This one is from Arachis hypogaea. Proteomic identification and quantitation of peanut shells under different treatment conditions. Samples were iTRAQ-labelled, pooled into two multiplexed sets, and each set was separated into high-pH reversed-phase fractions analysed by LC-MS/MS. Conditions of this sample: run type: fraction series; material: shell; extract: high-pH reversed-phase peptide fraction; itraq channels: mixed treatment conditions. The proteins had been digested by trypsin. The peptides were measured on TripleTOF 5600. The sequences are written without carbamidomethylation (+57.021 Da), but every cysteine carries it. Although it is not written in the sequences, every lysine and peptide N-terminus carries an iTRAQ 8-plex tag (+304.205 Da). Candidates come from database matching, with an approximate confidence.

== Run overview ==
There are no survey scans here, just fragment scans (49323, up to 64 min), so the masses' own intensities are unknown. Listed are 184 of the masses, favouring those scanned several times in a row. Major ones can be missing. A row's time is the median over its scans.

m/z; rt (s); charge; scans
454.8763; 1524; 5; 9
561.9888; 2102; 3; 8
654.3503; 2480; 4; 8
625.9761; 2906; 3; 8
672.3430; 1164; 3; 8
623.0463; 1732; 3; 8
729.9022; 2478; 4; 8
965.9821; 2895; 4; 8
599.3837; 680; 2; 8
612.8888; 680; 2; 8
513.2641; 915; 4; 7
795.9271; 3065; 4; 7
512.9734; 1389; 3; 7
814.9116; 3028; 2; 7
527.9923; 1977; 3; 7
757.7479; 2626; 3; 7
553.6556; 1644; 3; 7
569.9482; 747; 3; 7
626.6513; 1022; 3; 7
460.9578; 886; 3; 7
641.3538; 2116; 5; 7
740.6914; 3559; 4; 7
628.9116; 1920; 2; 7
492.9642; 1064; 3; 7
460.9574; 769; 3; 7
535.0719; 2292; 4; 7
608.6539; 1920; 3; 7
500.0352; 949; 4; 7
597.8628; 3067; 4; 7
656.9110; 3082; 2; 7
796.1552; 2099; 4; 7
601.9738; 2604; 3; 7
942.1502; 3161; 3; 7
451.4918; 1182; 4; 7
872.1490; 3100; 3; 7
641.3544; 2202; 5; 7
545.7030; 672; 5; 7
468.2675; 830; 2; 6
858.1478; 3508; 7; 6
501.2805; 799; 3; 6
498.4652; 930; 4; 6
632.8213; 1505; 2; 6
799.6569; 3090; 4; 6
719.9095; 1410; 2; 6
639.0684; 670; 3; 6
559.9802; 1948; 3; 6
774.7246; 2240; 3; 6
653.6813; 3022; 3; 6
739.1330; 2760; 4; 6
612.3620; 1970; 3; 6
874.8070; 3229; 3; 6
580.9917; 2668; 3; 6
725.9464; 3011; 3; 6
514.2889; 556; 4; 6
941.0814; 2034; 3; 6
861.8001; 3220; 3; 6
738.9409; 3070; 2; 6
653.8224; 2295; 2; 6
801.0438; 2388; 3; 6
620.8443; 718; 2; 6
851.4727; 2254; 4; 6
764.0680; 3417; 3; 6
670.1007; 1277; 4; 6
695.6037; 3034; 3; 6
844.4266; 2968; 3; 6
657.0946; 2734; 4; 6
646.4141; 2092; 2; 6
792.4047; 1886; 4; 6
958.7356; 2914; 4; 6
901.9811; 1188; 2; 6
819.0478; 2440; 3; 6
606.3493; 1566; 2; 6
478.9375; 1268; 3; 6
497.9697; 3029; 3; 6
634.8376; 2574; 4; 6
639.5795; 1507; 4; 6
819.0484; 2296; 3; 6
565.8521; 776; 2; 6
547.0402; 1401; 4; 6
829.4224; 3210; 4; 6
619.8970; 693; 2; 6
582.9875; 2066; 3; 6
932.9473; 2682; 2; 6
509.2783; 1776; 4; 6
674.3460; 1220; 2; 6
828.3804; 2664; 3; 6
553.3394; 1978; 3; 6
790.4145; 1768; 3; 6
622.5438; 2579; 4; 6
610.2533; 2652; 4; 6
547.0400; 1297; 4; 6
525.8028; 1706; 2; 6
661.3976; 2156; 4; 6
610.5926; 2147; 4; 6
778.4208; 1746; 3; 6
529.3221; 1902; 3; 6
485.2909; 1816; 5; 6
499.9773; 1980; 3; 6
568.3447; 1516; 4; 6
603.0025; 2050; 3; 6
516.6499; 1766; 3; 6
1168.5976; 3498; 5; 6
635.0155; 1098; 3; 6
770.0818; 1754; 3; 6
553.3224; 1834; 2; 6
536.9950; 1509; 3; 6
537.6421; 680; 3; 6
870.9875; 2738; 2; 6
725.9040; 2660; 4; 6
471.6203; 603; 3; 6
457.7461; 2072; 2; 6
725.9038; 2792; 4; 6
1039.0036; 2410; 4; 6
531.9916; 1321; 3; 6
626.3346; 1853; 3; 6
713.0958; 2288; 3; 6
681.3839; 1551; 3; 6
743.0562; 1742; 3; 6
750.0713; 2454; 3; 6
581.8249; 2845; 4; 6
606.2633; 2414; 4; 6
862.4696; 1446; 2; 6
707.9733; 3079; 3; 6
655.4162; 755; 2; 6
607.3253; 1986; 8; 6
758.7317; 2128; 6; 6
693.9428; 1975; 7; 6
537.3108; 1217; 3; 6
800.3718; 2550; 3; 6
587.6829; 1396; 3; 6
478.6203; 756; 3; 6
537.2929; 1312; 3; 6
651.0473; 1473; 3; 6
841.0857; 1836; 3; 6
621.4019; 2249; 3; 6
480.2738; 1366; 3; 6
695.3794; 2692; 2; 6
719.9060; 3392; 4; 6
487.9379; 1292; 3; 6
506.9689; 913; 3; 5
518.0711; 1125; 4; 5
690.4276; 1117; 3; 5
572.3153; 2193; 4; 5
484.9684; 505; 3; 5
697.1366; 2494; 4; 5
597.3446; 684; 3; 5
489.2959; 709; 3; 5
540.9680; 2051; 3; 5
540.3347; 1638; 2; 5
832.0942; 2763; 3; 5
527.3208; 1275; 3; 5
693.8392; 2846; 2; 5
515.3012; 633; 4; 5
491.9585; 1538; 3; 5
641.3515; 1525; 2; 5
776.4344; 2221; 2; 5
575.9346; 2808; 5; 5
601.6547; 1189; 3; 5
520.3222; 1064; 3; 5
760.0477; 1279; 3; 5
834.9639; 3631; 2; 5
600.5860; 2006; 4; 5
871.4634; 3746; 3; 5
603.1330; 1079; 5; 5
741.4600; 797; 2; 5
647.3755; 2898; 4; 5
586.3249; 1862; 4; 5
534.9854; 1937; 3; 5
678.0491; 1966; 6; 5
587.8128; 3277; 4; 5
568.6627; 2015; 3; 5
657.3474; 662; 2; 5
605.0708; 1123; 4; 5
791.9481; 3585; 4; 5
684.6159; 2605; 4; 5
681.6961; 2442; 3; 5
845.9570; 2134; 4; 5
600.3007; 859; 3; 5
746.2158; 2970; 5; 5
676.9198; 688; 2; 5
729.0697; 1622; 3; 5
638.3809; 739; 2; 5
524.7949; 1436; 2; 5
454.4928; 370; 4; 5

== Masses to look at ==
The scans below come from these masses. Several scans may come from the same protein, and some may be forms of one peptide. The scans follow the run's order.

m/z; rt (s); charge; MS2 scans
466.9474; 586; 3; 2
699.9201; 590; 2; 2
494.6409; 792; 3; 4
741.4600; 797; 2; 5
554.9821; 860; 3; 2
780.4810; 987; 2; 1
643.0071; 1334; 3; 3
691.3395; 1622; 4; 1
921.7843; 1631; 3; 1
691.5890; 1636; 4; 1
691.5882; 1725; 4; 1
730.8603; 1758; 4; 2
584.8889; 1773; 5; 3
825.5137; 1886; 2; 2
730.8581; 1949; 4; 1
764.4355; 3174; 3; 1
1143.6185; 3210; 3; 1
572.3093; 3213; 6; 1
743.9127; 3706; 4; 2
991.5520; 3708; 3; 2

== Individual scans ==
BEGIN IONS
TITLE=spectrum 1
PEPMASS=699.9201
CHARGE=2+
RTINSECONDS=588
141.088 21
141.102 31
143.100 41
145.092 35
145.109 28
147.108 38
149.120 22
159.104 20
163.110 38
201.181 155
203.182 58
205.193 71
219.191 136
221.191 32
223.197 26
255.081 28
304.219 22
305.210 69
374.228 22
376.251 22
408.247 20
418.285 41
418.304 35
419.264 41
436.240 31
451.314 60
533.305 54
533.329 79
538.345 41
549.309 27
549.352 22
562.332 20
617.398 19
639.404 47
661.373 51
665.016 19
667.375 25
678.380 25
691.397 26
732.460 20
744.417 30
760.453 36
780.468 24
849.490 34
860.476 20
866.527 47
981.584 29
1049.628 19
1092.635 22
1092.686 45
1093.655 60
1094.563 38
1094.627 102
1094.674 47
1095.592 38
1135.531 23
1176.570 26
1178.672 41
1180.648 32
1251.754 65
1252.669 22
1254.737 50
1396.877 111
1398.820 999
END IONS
Best candidate: LDQVTSK, 0.90
Peak assignments: 418.304 b1 | 451.314 y1 | 533.329 b2 | 538.345 y2 | 639.404 y3 | 661.373 b3 | 732.460 a4 | 760.453 b4 | 849.490 y5-NH3 | 866.527 y5

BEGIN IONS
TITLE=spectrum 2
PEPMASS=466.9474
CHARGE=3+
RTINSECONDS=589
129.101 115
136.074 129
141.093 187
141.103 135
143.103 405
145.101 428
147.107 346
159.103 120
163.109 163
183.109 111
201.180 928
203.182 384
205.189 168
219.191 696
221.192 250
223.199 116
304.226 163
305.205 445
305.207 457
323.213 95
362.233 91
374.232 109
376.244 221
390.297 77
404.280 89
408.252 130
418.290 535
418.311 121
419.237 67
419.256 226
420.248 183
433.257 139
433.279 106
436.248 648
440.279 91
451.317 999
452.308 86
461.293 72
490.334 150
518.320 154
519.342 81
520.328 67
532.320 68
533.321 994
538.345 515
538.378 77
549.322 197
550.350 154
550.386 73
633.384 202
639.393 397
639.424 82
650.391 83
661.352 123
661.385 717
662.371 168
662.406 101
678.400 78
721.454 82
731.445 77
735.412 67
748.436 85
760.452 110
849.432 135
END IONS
Same neutral mass as scan 1, at another charge and at about the same time. Recurring here: that scan's b2, b3, b4, y1, y2 and y3.
Best candidate: LDQVTSK, 0.98
Peak assignments: 390.297 a1 | 418.290 b1 | 451.317 y1 | 533.321 b2 | 538.345 y2 | 633.384 a3 | 639.393 y3 | 661.385 b3 | 760.452 b4

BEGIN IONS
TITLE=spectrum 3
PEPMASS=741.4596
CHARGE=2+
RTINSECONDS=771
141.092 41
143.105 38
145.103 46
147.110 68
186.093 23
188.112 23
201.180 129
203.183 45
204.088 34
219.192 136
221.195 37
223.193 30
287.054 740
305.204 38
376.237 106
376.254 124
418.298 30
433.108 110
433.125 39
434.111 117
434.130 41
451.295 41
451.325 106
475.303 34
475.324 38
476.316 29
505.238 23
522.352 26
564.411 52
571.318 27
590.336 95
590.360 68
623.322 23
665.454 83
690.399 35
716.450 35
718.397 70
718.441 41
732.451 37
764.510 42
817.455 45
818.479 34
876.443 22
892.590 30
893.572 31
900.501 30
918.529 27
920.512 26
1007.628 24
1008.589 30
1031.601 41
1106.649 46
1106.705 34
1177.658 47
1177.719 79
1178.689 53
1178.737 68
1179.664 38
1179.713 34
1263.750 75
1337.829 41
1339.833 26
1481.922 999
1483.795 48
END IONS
Best candidate: AVDQVTLK, 0.99
Peak assignments: 376.254 b1 | 451.325 y1 | 475.324 b2 | 564.411 y2 | 590.336 b3 | 665.454 y3 | 718.397 b4 | 732.451 precursor-H2O(2+) | 764.510 y4 | 892.590 y5 | 900.501 b6-H2O | 918.529 b6 | 1007.628 y6 | 1031.601 b7 | 1106.705 y7 | 1481.922 precursor

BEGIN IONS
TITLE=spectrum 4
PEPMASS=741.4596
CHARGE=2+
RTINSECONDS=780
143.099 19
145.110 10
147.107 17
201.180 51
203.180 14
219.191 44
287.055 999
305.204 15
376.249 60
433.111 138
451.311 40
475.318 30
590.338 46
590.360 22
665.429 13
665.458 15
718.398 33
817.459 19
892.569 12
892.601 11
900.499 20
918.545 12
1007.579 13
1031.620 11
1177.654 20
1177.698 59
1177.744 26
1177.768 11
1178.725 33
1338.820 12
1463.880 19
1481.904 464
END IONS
The same precursor as scan 3 and at about the same time. The peaks in common include that scan's b1, b2, b3, b4, b7 and y3.
Best candidate: AVDQVTLK, 0.90
Peak assignments: 376.249 b1 | 451.311 y1 | 475.318 b2 | 590.338 b3 | 665.458 y3 | 718.398 b4 | 817.459 b5 | 892.569 y5 | 900.499 b6-H2O | 1007.579 y6 | 1031.620 b7 | 1481.904 precursor

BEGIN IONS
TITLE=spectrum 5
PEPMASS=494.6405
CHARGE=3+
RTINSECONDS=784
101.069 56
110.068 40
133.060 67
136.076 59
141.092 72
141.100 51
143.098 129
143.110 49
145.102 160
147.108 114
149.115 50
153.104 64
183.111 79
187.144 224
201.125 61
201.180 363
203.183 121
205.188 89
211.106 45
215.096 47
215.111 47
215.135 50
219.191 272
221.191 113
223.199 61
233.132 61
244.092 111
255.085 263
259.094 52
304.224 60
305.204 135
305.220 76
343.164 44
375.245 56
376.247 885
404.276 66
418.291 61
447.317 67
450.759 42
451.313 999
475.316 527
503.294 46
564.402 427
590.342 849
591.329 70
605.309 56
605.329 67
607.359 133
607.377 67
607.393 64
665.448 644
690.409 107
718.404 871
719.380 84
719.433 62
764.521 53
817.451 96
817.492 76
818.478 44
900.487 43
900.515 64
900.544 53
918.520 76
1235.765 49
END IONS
The same neutral mass as scan 3, in a different charge state and at about the same time. Shared peaks include scan 3's b2, b3, b4, b6, y1, y2, y3 and y4.
Best candidate: AVDQVTLK, 0.99
Peak assignments: 101.069 immonium Q | 244.092 internal DQ | 376.247 b1 | 447.317 a2 | 451.313 y1 | 475.316 b2 | 564.402 y2 | 590.342 b3 | 665.448 y3 | 690.409 a4 | 718.404 b4 | 764.521 y4 | 900.515 b6-H2O | 918.520 b6

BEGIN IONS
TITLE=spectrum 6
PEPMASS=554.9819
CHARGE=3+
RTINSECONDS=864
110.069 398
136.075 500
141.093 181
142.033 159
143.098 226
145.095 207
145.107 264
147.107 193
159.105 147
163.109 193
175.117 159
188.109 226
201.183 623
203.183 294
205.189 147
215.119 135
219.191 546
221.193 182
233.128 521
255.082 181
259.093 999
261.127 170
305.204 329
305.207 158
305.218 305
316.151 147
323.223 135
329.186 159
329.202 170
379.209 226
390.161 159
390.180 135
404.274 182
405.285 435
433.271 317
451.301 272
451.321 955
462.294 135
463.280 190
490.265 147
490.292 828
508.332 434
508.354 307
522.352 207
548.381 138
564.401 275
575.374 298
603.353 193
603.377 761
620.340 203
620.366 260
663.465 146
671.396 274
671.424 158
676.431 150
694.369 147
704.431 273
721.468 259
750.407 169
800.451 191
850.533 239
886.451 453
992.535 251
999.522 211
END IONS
Best candidate: QGIPYEYGK, 0.99
Peak assignments: 136.075 immonium Y | 433.271 b1 | 451.321 y1 | 462.294 a2 | 490.292 b2 | 508.332 y2 | 575.374 a3 | 603.377 b3 | 671.396 y3 | 800.451 y4 | 992.535 b6

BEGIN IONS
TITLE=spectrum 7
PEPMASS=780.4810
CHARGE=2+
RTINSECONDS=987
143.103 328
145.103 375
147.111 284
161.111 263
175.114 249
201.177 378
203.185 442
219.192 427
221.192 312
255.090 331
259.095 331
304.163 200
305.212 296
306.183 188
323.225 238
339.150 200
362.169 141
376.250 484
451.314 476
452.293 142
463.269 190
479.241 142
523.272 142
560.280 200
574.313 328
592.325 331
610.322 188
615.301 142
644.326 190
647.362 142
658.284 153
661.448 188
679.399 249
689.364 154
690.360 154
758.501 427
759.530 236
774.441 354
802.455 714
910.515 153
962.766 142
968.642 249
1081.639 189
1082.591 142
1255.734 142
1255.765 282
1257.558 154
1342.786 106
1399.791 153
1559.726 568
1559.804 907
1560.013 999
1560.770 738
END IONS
Best candidate: ASEPLPPLK, 0.99
Peak assignments: 305.212 whole tag | 376.250 b1 | 451.314 y1 | 574.313 b3-H2O | 592.325 b3 | 661.448 y3 | 689.364 b4 | 758.501 y4 | 802.455 b5 | 968.642 y6

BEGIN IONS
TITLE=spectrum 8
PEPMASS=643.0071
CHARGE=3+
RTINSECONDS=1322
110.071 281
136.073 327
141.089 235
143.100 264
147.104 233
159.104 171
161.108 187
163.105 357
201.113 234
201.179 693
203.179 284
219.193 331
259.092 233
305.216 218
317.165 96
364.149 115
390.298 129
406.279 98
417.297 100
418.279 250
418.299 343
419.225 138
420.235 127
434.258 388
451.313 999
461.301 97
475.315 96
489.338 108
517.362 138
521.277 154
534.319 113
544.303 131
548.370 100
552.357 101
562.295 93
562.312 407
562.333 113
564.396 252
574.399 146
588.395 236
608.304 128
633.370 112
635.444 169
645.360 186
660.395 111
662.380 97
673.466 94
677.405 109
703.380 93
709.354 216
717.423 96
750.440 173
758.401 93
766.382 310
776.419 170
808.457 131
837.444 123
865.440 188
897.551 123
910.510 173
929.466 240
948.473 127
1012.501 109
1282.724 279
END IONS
Best candidate: EQM(+15.99)GYTFDALK, 0.99
Peak assignments: 136.073 immonium Y | 305.216 whole tag | 434.258 b1 | 451.313 y1 | 534.319 a2 | 544.303 b2-H2O | 562.312 b2 | 564.396 y2 | 635.444 y3 | 645.360 b3-CH4SO | 709.354 b3 | 766.382 b4 | 865.440 b5-CH4SO | 897.551 y5

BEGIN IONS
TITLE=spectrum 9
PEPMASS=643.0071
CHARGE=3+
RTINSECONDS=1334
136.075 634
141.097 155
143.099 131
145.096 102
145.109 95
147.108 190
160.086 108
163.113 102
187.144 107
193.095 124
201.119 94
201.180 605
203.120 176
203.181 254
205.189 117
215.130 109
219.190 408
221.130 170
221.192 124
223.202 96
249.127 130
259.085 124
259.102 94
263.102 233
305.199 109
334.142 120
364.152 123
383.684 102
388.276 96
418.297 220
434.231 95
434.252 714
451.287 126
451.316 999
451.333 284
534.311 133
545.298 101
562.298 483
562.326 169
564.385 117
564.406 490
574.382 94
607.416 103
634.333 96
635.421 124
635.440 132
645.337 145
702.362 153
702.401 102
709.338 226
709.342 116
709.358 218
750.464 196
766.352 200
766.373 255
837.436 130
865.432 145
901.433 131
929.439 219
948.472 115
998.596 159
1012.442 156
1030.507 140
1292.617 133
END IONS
The same precursor as scan 8 and at about the same time. Shared peaks include scan 8's b1, b3, b4, y1, y2 and y3.
Best candidate: EQM(+15.99)GYTFDALK, 0.99
Peak assignments: 136.075 immonium Y | 334.142 internal FDA | 364.152 internal TFD | 434.252 b1 | 451.316 y1 | 534.311 a2 | 545.298 b2-NH3 | 564.406 y2 | 635.440 y3 | 709.342 b3 | 750.464 y4 | 766.373 b4 | 865.432 b5-CH4SO | 929.439 b5 | 998.596 y6

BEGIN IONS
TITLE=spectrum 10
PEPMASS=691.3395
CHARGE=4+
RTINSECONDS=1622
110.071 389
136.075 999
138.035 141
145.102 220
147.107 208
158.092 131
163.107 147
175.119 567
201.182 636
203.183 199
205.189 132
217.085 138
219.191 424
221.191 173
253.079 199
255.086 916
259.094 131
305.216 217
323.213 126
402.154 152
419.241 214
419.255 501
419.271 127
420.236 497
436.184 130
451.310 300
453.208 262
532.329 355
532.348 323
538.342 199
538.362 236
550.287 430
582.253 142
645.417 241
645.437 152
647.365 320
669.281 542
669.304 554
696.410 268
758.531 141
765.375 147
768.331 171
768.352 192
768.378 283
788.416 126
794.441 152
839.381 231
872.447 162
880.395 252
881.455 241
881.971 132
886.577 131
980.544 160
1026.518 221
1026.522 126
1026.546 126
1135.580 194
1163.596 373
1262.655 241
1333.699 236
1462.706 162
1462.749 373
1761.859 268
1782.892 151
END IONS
Best candidate: DLQNNHHVAEIADYAVSEYNR, 0.90
Peak assignments: 110.071 immonium H | 136.075 immonium Y | 158.092 y1-NH3 | 175.119 y1 | 420.236 b1 | 788.416 b11(2+) | 872.447 b5-NH3 | 881.455 b13(2+) | 1026.522 b6 | 1163.596 b7 | 1262.655 b8 | 1333.699 b9 | 1462.749 b10 | 1761.859 b13

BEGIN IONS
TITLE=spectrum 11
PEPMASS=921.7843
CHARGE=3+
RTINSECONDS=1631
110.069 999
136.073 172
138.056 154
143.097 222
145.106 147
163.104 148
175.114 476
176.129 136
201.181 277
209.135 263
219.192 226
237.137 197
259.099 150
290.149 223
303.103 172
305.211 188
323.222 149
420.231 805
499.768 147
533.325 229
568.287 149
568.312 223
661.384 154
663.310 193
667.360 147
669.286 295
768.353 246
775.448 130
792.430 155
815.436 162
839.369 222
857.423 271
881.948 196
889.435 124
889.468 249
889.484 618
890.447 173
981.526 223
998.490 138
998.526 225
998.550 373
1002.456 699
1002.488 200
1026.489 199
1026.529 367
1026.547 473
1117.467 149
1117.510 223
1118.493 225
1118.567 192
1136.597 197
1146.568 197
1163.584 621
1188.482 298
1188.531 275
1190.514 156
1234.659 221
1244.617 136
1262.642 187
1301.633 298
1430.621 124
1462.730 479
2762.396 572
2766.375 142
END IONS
Best candidate: DLQNNHHVAEIADYAVSEYDR, 0.99
Peak assignments: 110.069 immonium H | 136.073 immonium Y | 237.137 internal HV | 290.149 y2 | 305.211 whole tag | 420.231 b1 | 533.325 b2 | 661.384 b3 | 667.360 b9(2+) | 669.286 y5 | 768.353 y6 | 889.468 b5 | 998.490 b15(2+) | 998.526 a6 | 1002.456 y8 | 1026.529 b6 | 1117.467 y9 | 1146.568 b7-NH3 | 1163.584 b7 | 1188.531 y10 | 1234.659 a8 | 1262.642 b8 | 1430.621 y12 | 1462.730 b10

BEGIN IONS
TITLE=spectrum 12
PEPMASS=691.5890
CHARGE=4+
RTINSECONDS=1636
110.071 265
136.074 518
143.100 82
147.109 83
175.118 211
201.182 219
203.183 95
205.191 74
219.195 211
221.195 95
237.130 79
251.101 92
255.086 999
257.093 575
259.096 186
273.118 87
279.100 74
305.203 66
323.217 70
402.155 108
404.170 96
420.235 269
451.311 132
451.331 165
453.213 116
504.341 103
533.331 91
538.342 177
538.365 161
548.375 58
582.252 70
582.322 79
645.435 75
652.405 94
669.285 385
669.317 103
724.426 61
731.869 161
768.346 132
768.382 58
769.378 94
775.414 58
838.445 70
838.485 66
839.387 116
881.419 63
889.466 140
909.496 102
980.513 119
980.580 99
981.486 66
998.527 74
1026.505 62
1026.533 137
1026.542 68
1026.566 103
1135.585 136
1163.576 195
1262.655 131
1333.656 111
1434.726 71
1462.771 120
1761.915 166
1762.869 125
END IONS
The same neutral mass as scan 11, at another charge and at about the same time. Recurring here: scan 11's b1, b2, b5, b6, b7, b8, y5 and y6.
Best candidate: DLQNNHHVAEIADYAVSEYDR, 0.99
Peak assignments: 110.071 immonium H | 136.074 immonium Y | 175.118 y1 | 273.118 y2-NH3 | 420.235 b1 | 453.213 y3 | 533.331 b2 | 582.252 y4 | 669.285 y5 | 731.869 b10(2+) | 768.346 y6 | 775.414 b4 | 839.387 y7 | 889.466 b5 | 998.527 a6 | 1026.533 b6 | 1135.585 a7 | 1163.576 b7 | 1262.655 b8 | 1761.915 b13

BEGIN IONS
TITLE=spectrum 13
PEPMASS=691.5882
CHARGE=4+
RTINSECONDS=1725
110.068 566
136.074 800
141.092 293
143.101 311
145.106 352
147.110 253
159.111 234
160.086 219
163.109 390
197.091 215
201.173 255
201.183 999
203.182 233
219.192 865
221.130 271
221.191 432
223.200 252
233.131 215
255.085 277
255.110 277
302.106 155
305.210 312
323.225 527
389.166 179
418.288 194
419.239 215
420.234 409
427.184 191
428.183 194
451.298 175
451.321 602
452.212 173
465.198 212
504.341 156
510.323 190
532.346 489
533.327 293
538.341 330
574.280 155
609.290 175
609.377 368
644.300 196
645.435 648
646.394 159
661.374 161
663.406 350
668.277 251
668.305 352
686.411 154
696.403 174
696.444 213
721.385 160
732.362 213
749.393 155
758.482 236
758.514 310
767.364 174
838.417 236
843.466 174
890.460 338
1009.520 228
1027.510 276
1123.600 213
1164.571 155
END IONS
Relative to scan 10, this peptide measures about 0.99 Da heavier. Recurring here: that scan's b1. Shifted by that mass: scan 10's b6 to 1027.510, b7 to 1164.571.
Best candidate: DLQNN(+0.98)HHVAEIADYAVSEYNR, 0.60; or DLQN(+0.98)NHHVAEIADYAVSEYNR, 0.35
Peak assignments under the best match: 110.068 immonium H | 136.074 immonium Y | 305.210 whole tag | 420.234 b1 | 533.327 b2 | 574.280 b7-NH3(2+) | 661.374 b3 | 668.305 y5 | 732.362 b10(2+) | 767.364 y6 | 838.417 y7 | 890.460 b5 | 1009.520 b6-H2O | 1027.510 b6 | 1164.571 b7

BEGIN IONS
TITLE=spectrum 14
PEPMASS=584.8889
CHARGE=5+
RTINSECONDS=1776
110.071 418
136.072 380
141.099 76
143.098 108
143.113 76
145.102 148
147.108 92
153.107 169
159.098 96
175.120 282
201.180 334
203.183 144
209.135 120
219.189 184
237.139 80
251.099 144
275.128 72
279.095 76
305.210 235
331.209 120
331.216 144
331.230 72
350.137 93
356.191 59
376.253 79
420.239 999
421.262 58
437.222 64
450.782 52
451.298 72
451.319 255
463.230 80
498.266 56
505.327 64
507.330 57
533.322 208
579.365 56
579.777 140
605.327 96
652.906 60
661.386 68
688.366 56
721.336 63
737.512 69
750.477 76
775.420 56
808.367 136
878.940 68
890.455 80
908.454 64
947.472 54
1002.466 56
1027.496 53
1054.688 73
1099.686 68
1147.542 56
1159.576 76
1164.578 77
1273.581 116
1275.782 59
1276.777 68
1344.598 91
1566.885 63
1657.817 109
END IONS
Best candidate: DLQNN(+0.98)HHVAEIADYAVSEYN(+0.98)RR, 0.90; or DLQN(+0.98)NHHVAEIADYAVSEYN(+0.98)RR, 0.10
Peak assignments under the best match: 110.071 immonium H | 175.120 y1 | 279.095 internal DY | 305.210 whole tag | 331.216 y2 | 350.137 internal ADY | 356.191 internal LQN | 420.239 b1 | 505.327 a2 | 533.322 b2 | 579.777 y9(2+) | 661.386 b3 | 721.336 y5-NH3 | 775.420 b4 | 808.367 y6-NH3 | 878.940 y15(2+) | 890.455 b5 | 947.472 y16(2+) | 1027.496 b6 | 1147.542 b7-NH3 | 1164.578 b7 | 1273.581 y10 | 1344.598 y11

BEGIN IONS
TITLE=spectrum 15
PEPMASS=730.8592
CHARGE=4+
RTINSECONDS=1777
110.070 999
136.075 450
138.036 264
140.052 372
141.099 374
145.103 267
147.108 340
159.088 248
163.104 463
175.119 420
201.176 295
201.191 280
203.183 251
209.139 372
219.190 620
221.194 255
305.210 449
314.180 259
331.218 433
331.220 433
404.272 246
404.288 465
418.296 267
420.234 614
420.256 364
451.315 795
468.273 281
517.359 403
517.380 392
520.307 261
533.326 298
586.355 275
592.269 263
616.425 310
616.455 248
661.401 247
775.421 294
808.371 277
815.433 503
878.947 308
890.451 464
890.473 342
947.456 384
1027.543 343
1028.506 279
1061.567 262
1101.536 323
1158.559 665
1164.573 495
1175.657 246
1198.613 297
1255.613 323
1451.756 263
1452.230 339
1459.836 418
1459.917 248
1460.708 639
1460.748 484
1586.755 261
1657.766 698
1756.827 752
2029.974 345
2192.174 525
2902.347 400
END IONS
Same neutral mass as scan 14, at another charge and at about the same time. Shared peaks include that scan's b1, b2, b4, b5, b7, y1, y2 and y16(2+).
Best candidate: DLQNN(+0.98)HHVAEIADYAVSEYN(+0.98)RR, 0.90; or DLQN(+0.98)NHHVAEIADYAVSEYN(+0.98)RR, 0.10
Peak assignments under the best match: 110.070 immonium H | 136.075 immonium Y | 175.119 y1 | 305.210 whole tag | 331.220 y2 | 420.234 b1 | 533.326 b2 | 775.421 b4 | 808.371 y6-NH3 | 815.433 b12-H2O(2+) | 890.451 b5 | 947.456 y16(2+) | 1158.559 y9 | 1164.573 b7 | 1460.708 precursor(2+) | 1586.755 y13 | 1657.766 y14 | 1756.827 y15

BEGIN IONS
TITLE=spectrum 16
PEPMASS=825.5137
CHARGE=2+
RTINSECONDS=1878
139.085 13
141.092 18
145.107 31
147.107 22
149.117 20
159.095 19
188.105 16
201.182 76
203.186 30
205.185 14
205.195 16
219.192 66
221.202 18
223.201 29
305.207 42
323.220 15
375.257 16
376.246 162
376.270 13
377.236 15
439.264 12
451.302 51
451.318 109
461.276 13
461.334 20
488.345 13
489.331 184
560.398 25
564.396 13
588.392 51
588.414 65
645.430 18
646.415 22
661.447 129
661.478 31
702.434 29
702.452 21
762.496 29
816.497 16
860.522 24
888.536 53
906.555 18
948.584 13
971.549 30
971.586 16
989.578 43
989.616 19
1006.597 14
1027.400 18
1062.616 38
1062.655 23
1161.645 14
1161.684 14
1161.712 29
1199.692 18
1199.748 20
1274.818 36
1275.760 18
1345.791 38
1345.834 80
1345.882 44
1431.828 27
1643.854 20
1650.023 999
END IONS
Best candidate: ALVGGWTPIK, 0.99
Peak assignments: 376.246 b1 | 451.318 y1 | 461.334 a2 | 489.331 b2 | 560.398 a3 | 564.396 y2 | 588.392 b3 | 645.430 b4 | 661.447 y3 | 702.452 b5 | 762.496 y4 | 816.497 precursor-H2O(2+) | 860.522 a6 | 888.536 b6 | 948.584 y5 | 971.549 b7-H2O | 989.578 b7 | 1062.616 y7 | 1161.684 y8 | 1199.692 b9

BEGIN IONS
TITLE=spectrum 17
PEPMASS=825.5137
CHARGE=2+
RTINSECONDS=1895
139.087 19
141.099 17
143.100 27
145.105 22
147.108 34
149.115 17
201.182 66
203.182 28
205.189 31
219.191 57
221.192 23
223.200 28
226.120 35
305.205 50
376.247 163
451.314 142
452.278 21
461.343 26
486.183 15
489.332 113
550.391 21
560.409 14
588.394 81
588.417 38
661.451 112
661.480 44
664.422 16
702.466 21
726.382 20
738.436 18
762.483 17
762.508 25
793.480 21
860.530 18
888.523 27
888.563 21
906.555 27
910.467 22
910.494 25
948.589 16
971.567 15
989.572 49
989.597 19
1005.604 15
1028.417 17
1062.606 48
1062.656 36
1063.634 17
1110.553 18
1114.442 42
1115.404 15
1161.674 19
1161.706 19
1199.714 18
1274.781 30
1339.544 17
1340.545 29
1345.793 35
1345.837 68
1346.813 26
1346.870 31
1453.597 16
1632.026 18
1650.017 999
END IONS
The same precursor as scan 16 and at about the same time. The peaks in common include that scan's b7, b9, y1, y3, y4, y5, y7 and y8.
Best candidate: ALVGGWTPIK, 0.99
Peak assignments: 376.247 b1 | 451.314 y1 | 461.343 a2 | 489.332 b2 | 560.409 a3 | 588.394 b3 | 661.451 y3 | 762.508 y4 | 860.530 a6 | 888.523 b6 | 948.589 y5 | 971.567 b7-H2O | 989.572 b7 | 1005.604 y6 | 1062.606 y7 | 1161.706 y8 | 1199.714 b9 | 1274.781 y9 | 1650.017 precursor

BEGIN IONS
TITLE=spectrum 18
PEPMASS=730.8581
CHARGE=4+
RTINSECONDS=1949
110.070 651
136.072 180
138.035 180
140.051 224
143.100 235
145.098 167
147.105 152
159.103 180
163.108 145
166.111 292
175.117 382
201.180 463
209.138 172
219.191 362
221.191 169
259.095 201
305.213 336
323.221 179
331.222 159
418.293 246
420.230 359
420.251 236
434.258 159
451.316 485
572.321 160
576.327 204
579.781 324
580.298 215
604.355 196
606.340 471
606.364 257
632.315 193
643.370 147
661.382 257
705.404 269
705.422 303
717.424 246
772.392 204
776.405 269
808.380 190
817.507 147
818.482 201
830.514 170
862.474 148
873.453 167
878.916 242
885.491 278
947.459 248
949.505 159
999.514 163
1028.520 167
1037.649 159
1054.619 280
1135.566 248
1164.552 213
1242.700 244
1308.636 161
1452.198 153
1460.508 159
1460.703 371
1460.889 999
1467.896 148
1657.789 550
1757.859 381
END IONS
Same precursor as scan 15, but 3 min later. A modification may sit on another residue here, which would move the fragments between the two sites. The peaks in common include scan 15's b1, b7, y1, y2, y14 and y16(2+).
Best candidate: DLQN(+0.98)NHHVAEIADYAVSEYN(+0.98)RR, 0.80
Peak assignments: 110.070 immonium H | 136.072 immonium Y | 166.111 y2(2+) | 175.117 y1 | 305.213 whole tag | 331.222 y2 | 420.230 b1 | 579.781 y9(2+) | 632.315 b8(2+) | 643.370 b3-H2O | 661.382 b3 | 776.405 b4 | 878.916 y15(2+) | 947.459 y16(2+) | 1164.552 b7 | 1460.703 precursor(2+) | 1657.789 y14

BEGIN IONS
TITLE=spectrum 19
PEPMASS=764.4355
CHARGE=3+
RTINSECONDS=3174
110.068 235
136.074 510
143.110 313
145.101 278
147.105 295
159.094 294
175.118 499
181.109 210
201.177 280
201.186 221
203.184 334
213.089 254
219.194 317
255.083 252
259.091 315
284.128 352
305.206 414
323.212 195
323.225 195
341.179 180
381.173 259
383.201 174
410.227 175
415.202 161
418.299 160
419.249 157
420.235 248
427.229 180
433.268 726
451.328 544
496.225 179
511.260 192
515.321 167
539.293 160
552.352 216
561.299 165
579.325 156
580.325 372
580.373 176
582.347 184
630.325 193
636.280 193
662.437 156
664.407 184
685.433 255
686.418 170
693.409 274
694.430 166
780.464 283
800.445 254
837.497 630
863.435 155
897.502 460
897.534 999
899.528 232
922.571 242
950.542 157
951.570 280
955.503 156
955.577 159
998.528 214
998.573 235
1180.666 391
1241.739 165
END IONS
Best candidate: QFISGITELTPDAVQVLR, 0.90
Peak assignments: 175.118 y1 | 433.268 b1 | 515.321 y4 | 552.352 a2 | 685.433 y6 | 780.464 b4 | 897.502 y8 | 998.573 y9 | 1180.666 b8

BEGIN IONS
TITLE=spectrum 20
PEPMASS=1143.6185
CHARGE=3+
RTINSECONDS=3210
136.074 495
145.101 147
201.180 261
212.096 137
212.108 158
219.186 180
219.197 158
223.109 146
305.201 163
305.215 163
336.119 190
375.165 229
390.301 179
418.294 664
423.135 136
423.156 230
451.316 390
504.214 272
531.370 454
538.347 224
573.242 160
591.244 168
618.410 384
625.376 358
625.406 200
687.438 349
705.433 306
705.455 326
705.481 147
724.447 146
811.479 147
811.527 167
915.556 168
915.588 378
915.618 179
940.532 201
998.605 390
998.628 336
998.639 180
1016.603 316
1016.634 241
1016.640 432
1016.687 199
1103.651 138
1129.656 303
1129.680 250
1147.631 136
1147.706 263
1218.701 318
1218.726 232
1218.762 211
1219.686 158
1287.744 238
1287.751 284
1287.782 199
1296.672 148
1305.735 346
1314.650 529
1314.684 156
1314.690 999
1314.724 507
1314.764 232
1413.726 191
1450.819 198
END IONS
Best candidate: LISSPLTMASYGDVIYVPNYESVSSK, 0.99
Peak assignments: 136.074 immonium Y | 336.119 internal YGD | 375.165 internal PNY | 390.301 a1 | 418.294 b1 | 451.316 y1 | 531.370 b2 | 538.347 y2 | 618.410 b3 | 625.376 y3 | 687.438 b4-H2O | 705.455 b4 | 724.447 y4 | 811.479 y5 | 915.588 b6 | 940.532 y6 | 998.628 b7-H2O | 1016.634 b7 | 1129.656 b8-H2O | 1218.701 b9 | 1287.744 b10-H2O | 1296.672 y9-H2O | 1305.735 b10 | 1314.684 y9 | 1413.726 y10

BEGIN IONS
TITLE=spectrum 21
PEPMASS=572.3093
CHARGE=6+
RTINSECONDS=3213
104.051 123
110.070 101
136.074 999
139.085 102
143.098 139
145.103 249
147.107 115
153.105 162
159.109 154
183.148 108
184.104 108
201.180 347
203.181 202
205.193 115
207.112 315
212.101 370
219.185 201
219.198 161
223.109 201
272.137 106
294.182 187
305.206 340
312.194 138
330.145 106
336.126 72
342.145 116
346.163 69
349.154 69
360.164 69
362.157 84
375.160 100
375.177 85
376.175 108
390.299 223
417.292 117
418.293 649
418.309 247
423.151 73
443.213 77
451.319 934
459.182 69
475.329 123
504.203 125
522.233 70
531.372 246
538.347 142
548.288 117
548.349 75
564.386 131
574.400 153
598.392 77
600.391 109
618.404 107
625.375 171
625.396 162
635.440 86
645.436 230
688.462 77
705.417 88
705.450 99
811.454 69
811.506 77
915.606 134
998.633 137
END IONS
The same neutral mass as scan 20, in a different charge state and at about the same time. The peaks in common include scan 20's b1, b2, b3, b4, y1, y2 and y3.
Best candidate: LISSPLTMASYGDVIYVPNYESVSSK, 0.90
Peak assignments: 104.051 immonium M | 136.074 immonium Y | 375.160 internal PNY | 390.299 a1 | 418.293 b1 | 451.319 y1 | 504.203 internal PNYE | 531.372 b2 | 538.347 y2 | 600.391 b3-H2O | 618.404 b3 | 625.375 y3 | 705.450 b4 | 998.633 b7-H2O

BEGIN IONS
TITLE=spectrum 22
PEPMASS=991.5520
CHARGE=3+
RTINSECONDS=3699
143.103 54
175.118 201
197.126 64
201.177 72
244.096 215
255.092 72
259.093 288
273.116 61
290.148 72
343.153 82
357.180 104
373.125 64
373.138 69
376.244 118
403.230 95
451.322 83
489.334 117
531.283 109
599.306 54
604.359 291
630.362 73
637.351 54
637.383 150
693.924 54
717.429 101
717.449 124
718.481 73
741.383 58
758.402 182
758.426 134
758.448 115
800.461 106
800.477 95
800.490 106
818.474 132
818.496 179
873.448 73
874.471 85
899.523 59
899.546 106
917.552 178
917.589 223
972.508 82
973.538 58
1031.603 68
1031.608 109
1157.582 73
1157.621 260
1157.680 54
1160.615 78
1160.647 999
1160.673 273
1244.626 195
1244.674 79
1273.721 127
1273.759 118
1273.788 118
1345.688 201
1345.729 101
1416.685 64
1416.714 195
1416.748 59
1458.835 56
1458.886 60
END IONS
Best candidate: AIDITVNELLAVATSGQVDQVQLDR, 0.99
Peak assignments: 175.118 y1 | 273.116 y2-NH3 | 290.148 y2 | 357.180 internal NEL | 376.244 b1 | 403.230 y3 | 489.334 b2 | 531.283 y4 | 604.359 b3 | 630.362 y5 | 717.449 b4 | 741.383 y6-NH3 | 758.402 y14(2+) | 758.426 y6 | 800.477 b5-H2O | 818.496 b5 | 873.448 y7 | 899.546 b6-H2O | 917.552 b6 | 972.508 y8 | 1031.603 b7 | 1157.582 y10 | 1160.647 b8 | 1244.626 y11 | 1273.721 b9 | 1345.688 y12 | 1416.714 y13

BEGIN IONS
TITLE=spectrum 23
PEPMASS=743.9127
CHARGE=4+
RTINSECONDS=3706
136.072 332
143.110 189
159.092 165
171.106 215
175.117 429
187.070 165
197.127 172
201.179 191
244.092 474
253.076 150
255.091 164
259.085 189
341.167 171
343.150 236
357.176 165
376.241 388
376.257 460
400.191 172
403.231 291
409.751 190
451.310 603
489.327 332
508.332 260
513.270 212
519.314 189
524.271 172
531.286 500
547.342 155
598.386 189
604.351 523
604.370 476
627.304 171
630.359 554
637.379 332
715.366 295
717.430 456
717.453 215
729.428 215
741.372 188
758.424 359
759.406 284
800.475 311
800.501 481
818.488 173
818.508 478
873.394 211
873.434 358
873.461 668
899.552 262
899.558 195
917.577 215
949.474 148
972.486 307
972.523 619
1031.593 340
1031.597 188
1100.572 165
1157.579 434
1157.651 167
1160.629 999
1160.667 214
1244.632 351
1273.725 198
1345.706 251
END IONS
Same neutral mass as scan 22, in a different charge state and at about the same time. Recurring here: scan 22's y3, y4, y5, y6, y7, y8, y10 and y11.
Best candidate: AIDITVNELLAVATSGQVDQVQLDR, 0.99
Peak assignments: 175.117 y1 | 244.092 internal NE | 357.176 internal NEL | 376.257 b1 | 403.231 y3 | 489.327 b2 | 513.270 y4-H2O | 531.286 y4 | 604.370 b3 | 630.359 y5 | 717.453 b4 | 758.424 y6 | 800.475 b5-H2O | 818.488 b5 | 873.434 y7 | 899.552 b6-H2O | 917.577 b6 | 972.523 y8 | 1031.597 b7 | 1100.572 y9 | 1157.579 y10 | 1160.629 b8 | 1244.632 y11 | 1273.725 b9

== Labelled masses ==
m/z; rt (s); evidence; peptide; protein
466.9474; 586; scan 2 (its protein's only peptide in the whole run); LDQVTSK; Carbohydrate-binding-like fold protein (A0A445CMQ2) (rests on one peptide)
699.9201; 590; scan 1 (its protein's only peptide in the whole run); LDQVTSK; Carbohydrate-binding-like fold protein (A0A445CMQ2) (rests on one peptide)
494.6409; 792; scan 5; AVDQVTLK; a variant or close relative of Complex III subunit II (A0A445DY18)
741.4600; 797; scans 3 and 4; AVDQVTLK; a variant or close relative of Complex III subunit II (A0A445DY18)
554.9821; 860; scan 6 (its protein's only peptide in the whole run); QGIPYEYGK; UDP-glucose 4,6-dehydratase (A0A445CHU1) (rests on one peptide)
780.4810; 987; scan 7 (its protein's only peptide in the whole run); ASEPLPPLK; 2-carboxy-D-arabinitol-1-phosphatase (A0A445AAC4) (rests on one peptide)
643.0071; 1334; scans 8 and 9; EQM(+15.99)GYTFDALK; Complex III subunit II (A0A445DY18)
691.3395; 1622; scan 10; DLQNNHHVAEIADYAVSEYNR; Cystatin domain-containing protein (A0A444ZCY5)
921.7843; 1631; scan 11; DLQNNHHVAEIADYAVSEYDR; Cystatin domain-containing protein (A0A444ZCY5) (or a close relative)
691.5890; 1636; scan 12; DLQNNHHVAEIADYAVSEYDR; Cystatin domain-containing protein (A0A444ZCY5) (or a close relative)
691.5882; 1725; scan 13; DLQNN(+0.98)HHVAEIADYAVSEYNR (site uncertain); Cystatin domain-containing protein (A0A444ZCY5)
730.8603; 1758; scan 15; DLQNN(+0.98)HHVAEIADYAVSEYN(+0.98)RR (site uncertain); Cystatin domain-containing protein (A0A444ZCY5)
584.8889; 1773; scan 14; DLQNN(+0.98)HHVAEIADYAVSEYN(+0.98)RR (site uncertain); Cystatin domain-containing protein (A0A444ZCY5)
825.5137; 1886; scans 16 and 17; ALVGGWTPIK; Cystatin domain-containing protein (A0A444ZCY5)
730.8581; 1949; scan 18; DLQN(+0.98)NHHVAEIADYAVSEYN(+0.98)RR (uncertain); Cystatin domain-containing protein (A0A444ZCY5), if the peptide is right
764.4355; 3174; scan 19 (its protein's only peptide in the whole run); QFISGITELTPDAVQVLR; MHD1 domain-containing protein (A0A445B4M7) (rests on one peptide)
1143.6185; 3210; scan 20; LISSPLTMASYGDVIYVPNYESVSSK; Complex III subunit II (A0A445DY18)
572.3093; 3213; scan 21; LISSPLTMASYGDVIYVPNYESVSSK; Complex III subunit II (A0A445DY18)
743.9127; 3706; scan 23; AIDITVNELLAVATSGQVDQVQLDR; Complex III subunit II (A0A445DY18)
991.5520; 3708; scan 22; AIDITVNELLAVATSGQVDQVQLDR; Complex III subunit II (A0A445DY18)

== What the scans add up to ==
- Scans 3, 4, 5, 8, 9, 20, 21, 22 and 23: 4 peptides of Complex III subunit II (Ahy_A03g014535, A0A445DY18) or of its close relatives.
- Scans 10, 11, 12, 13, 14, 15, 16 and 17: 4 peptides of Cystatin domain-containing protein (Ahy_B04g069555, A0A444ZCY5). These scans cover residues 25-56 of its 465 residues. 1 of the peptides could also come from a close relative. Scan 18 may belong here too.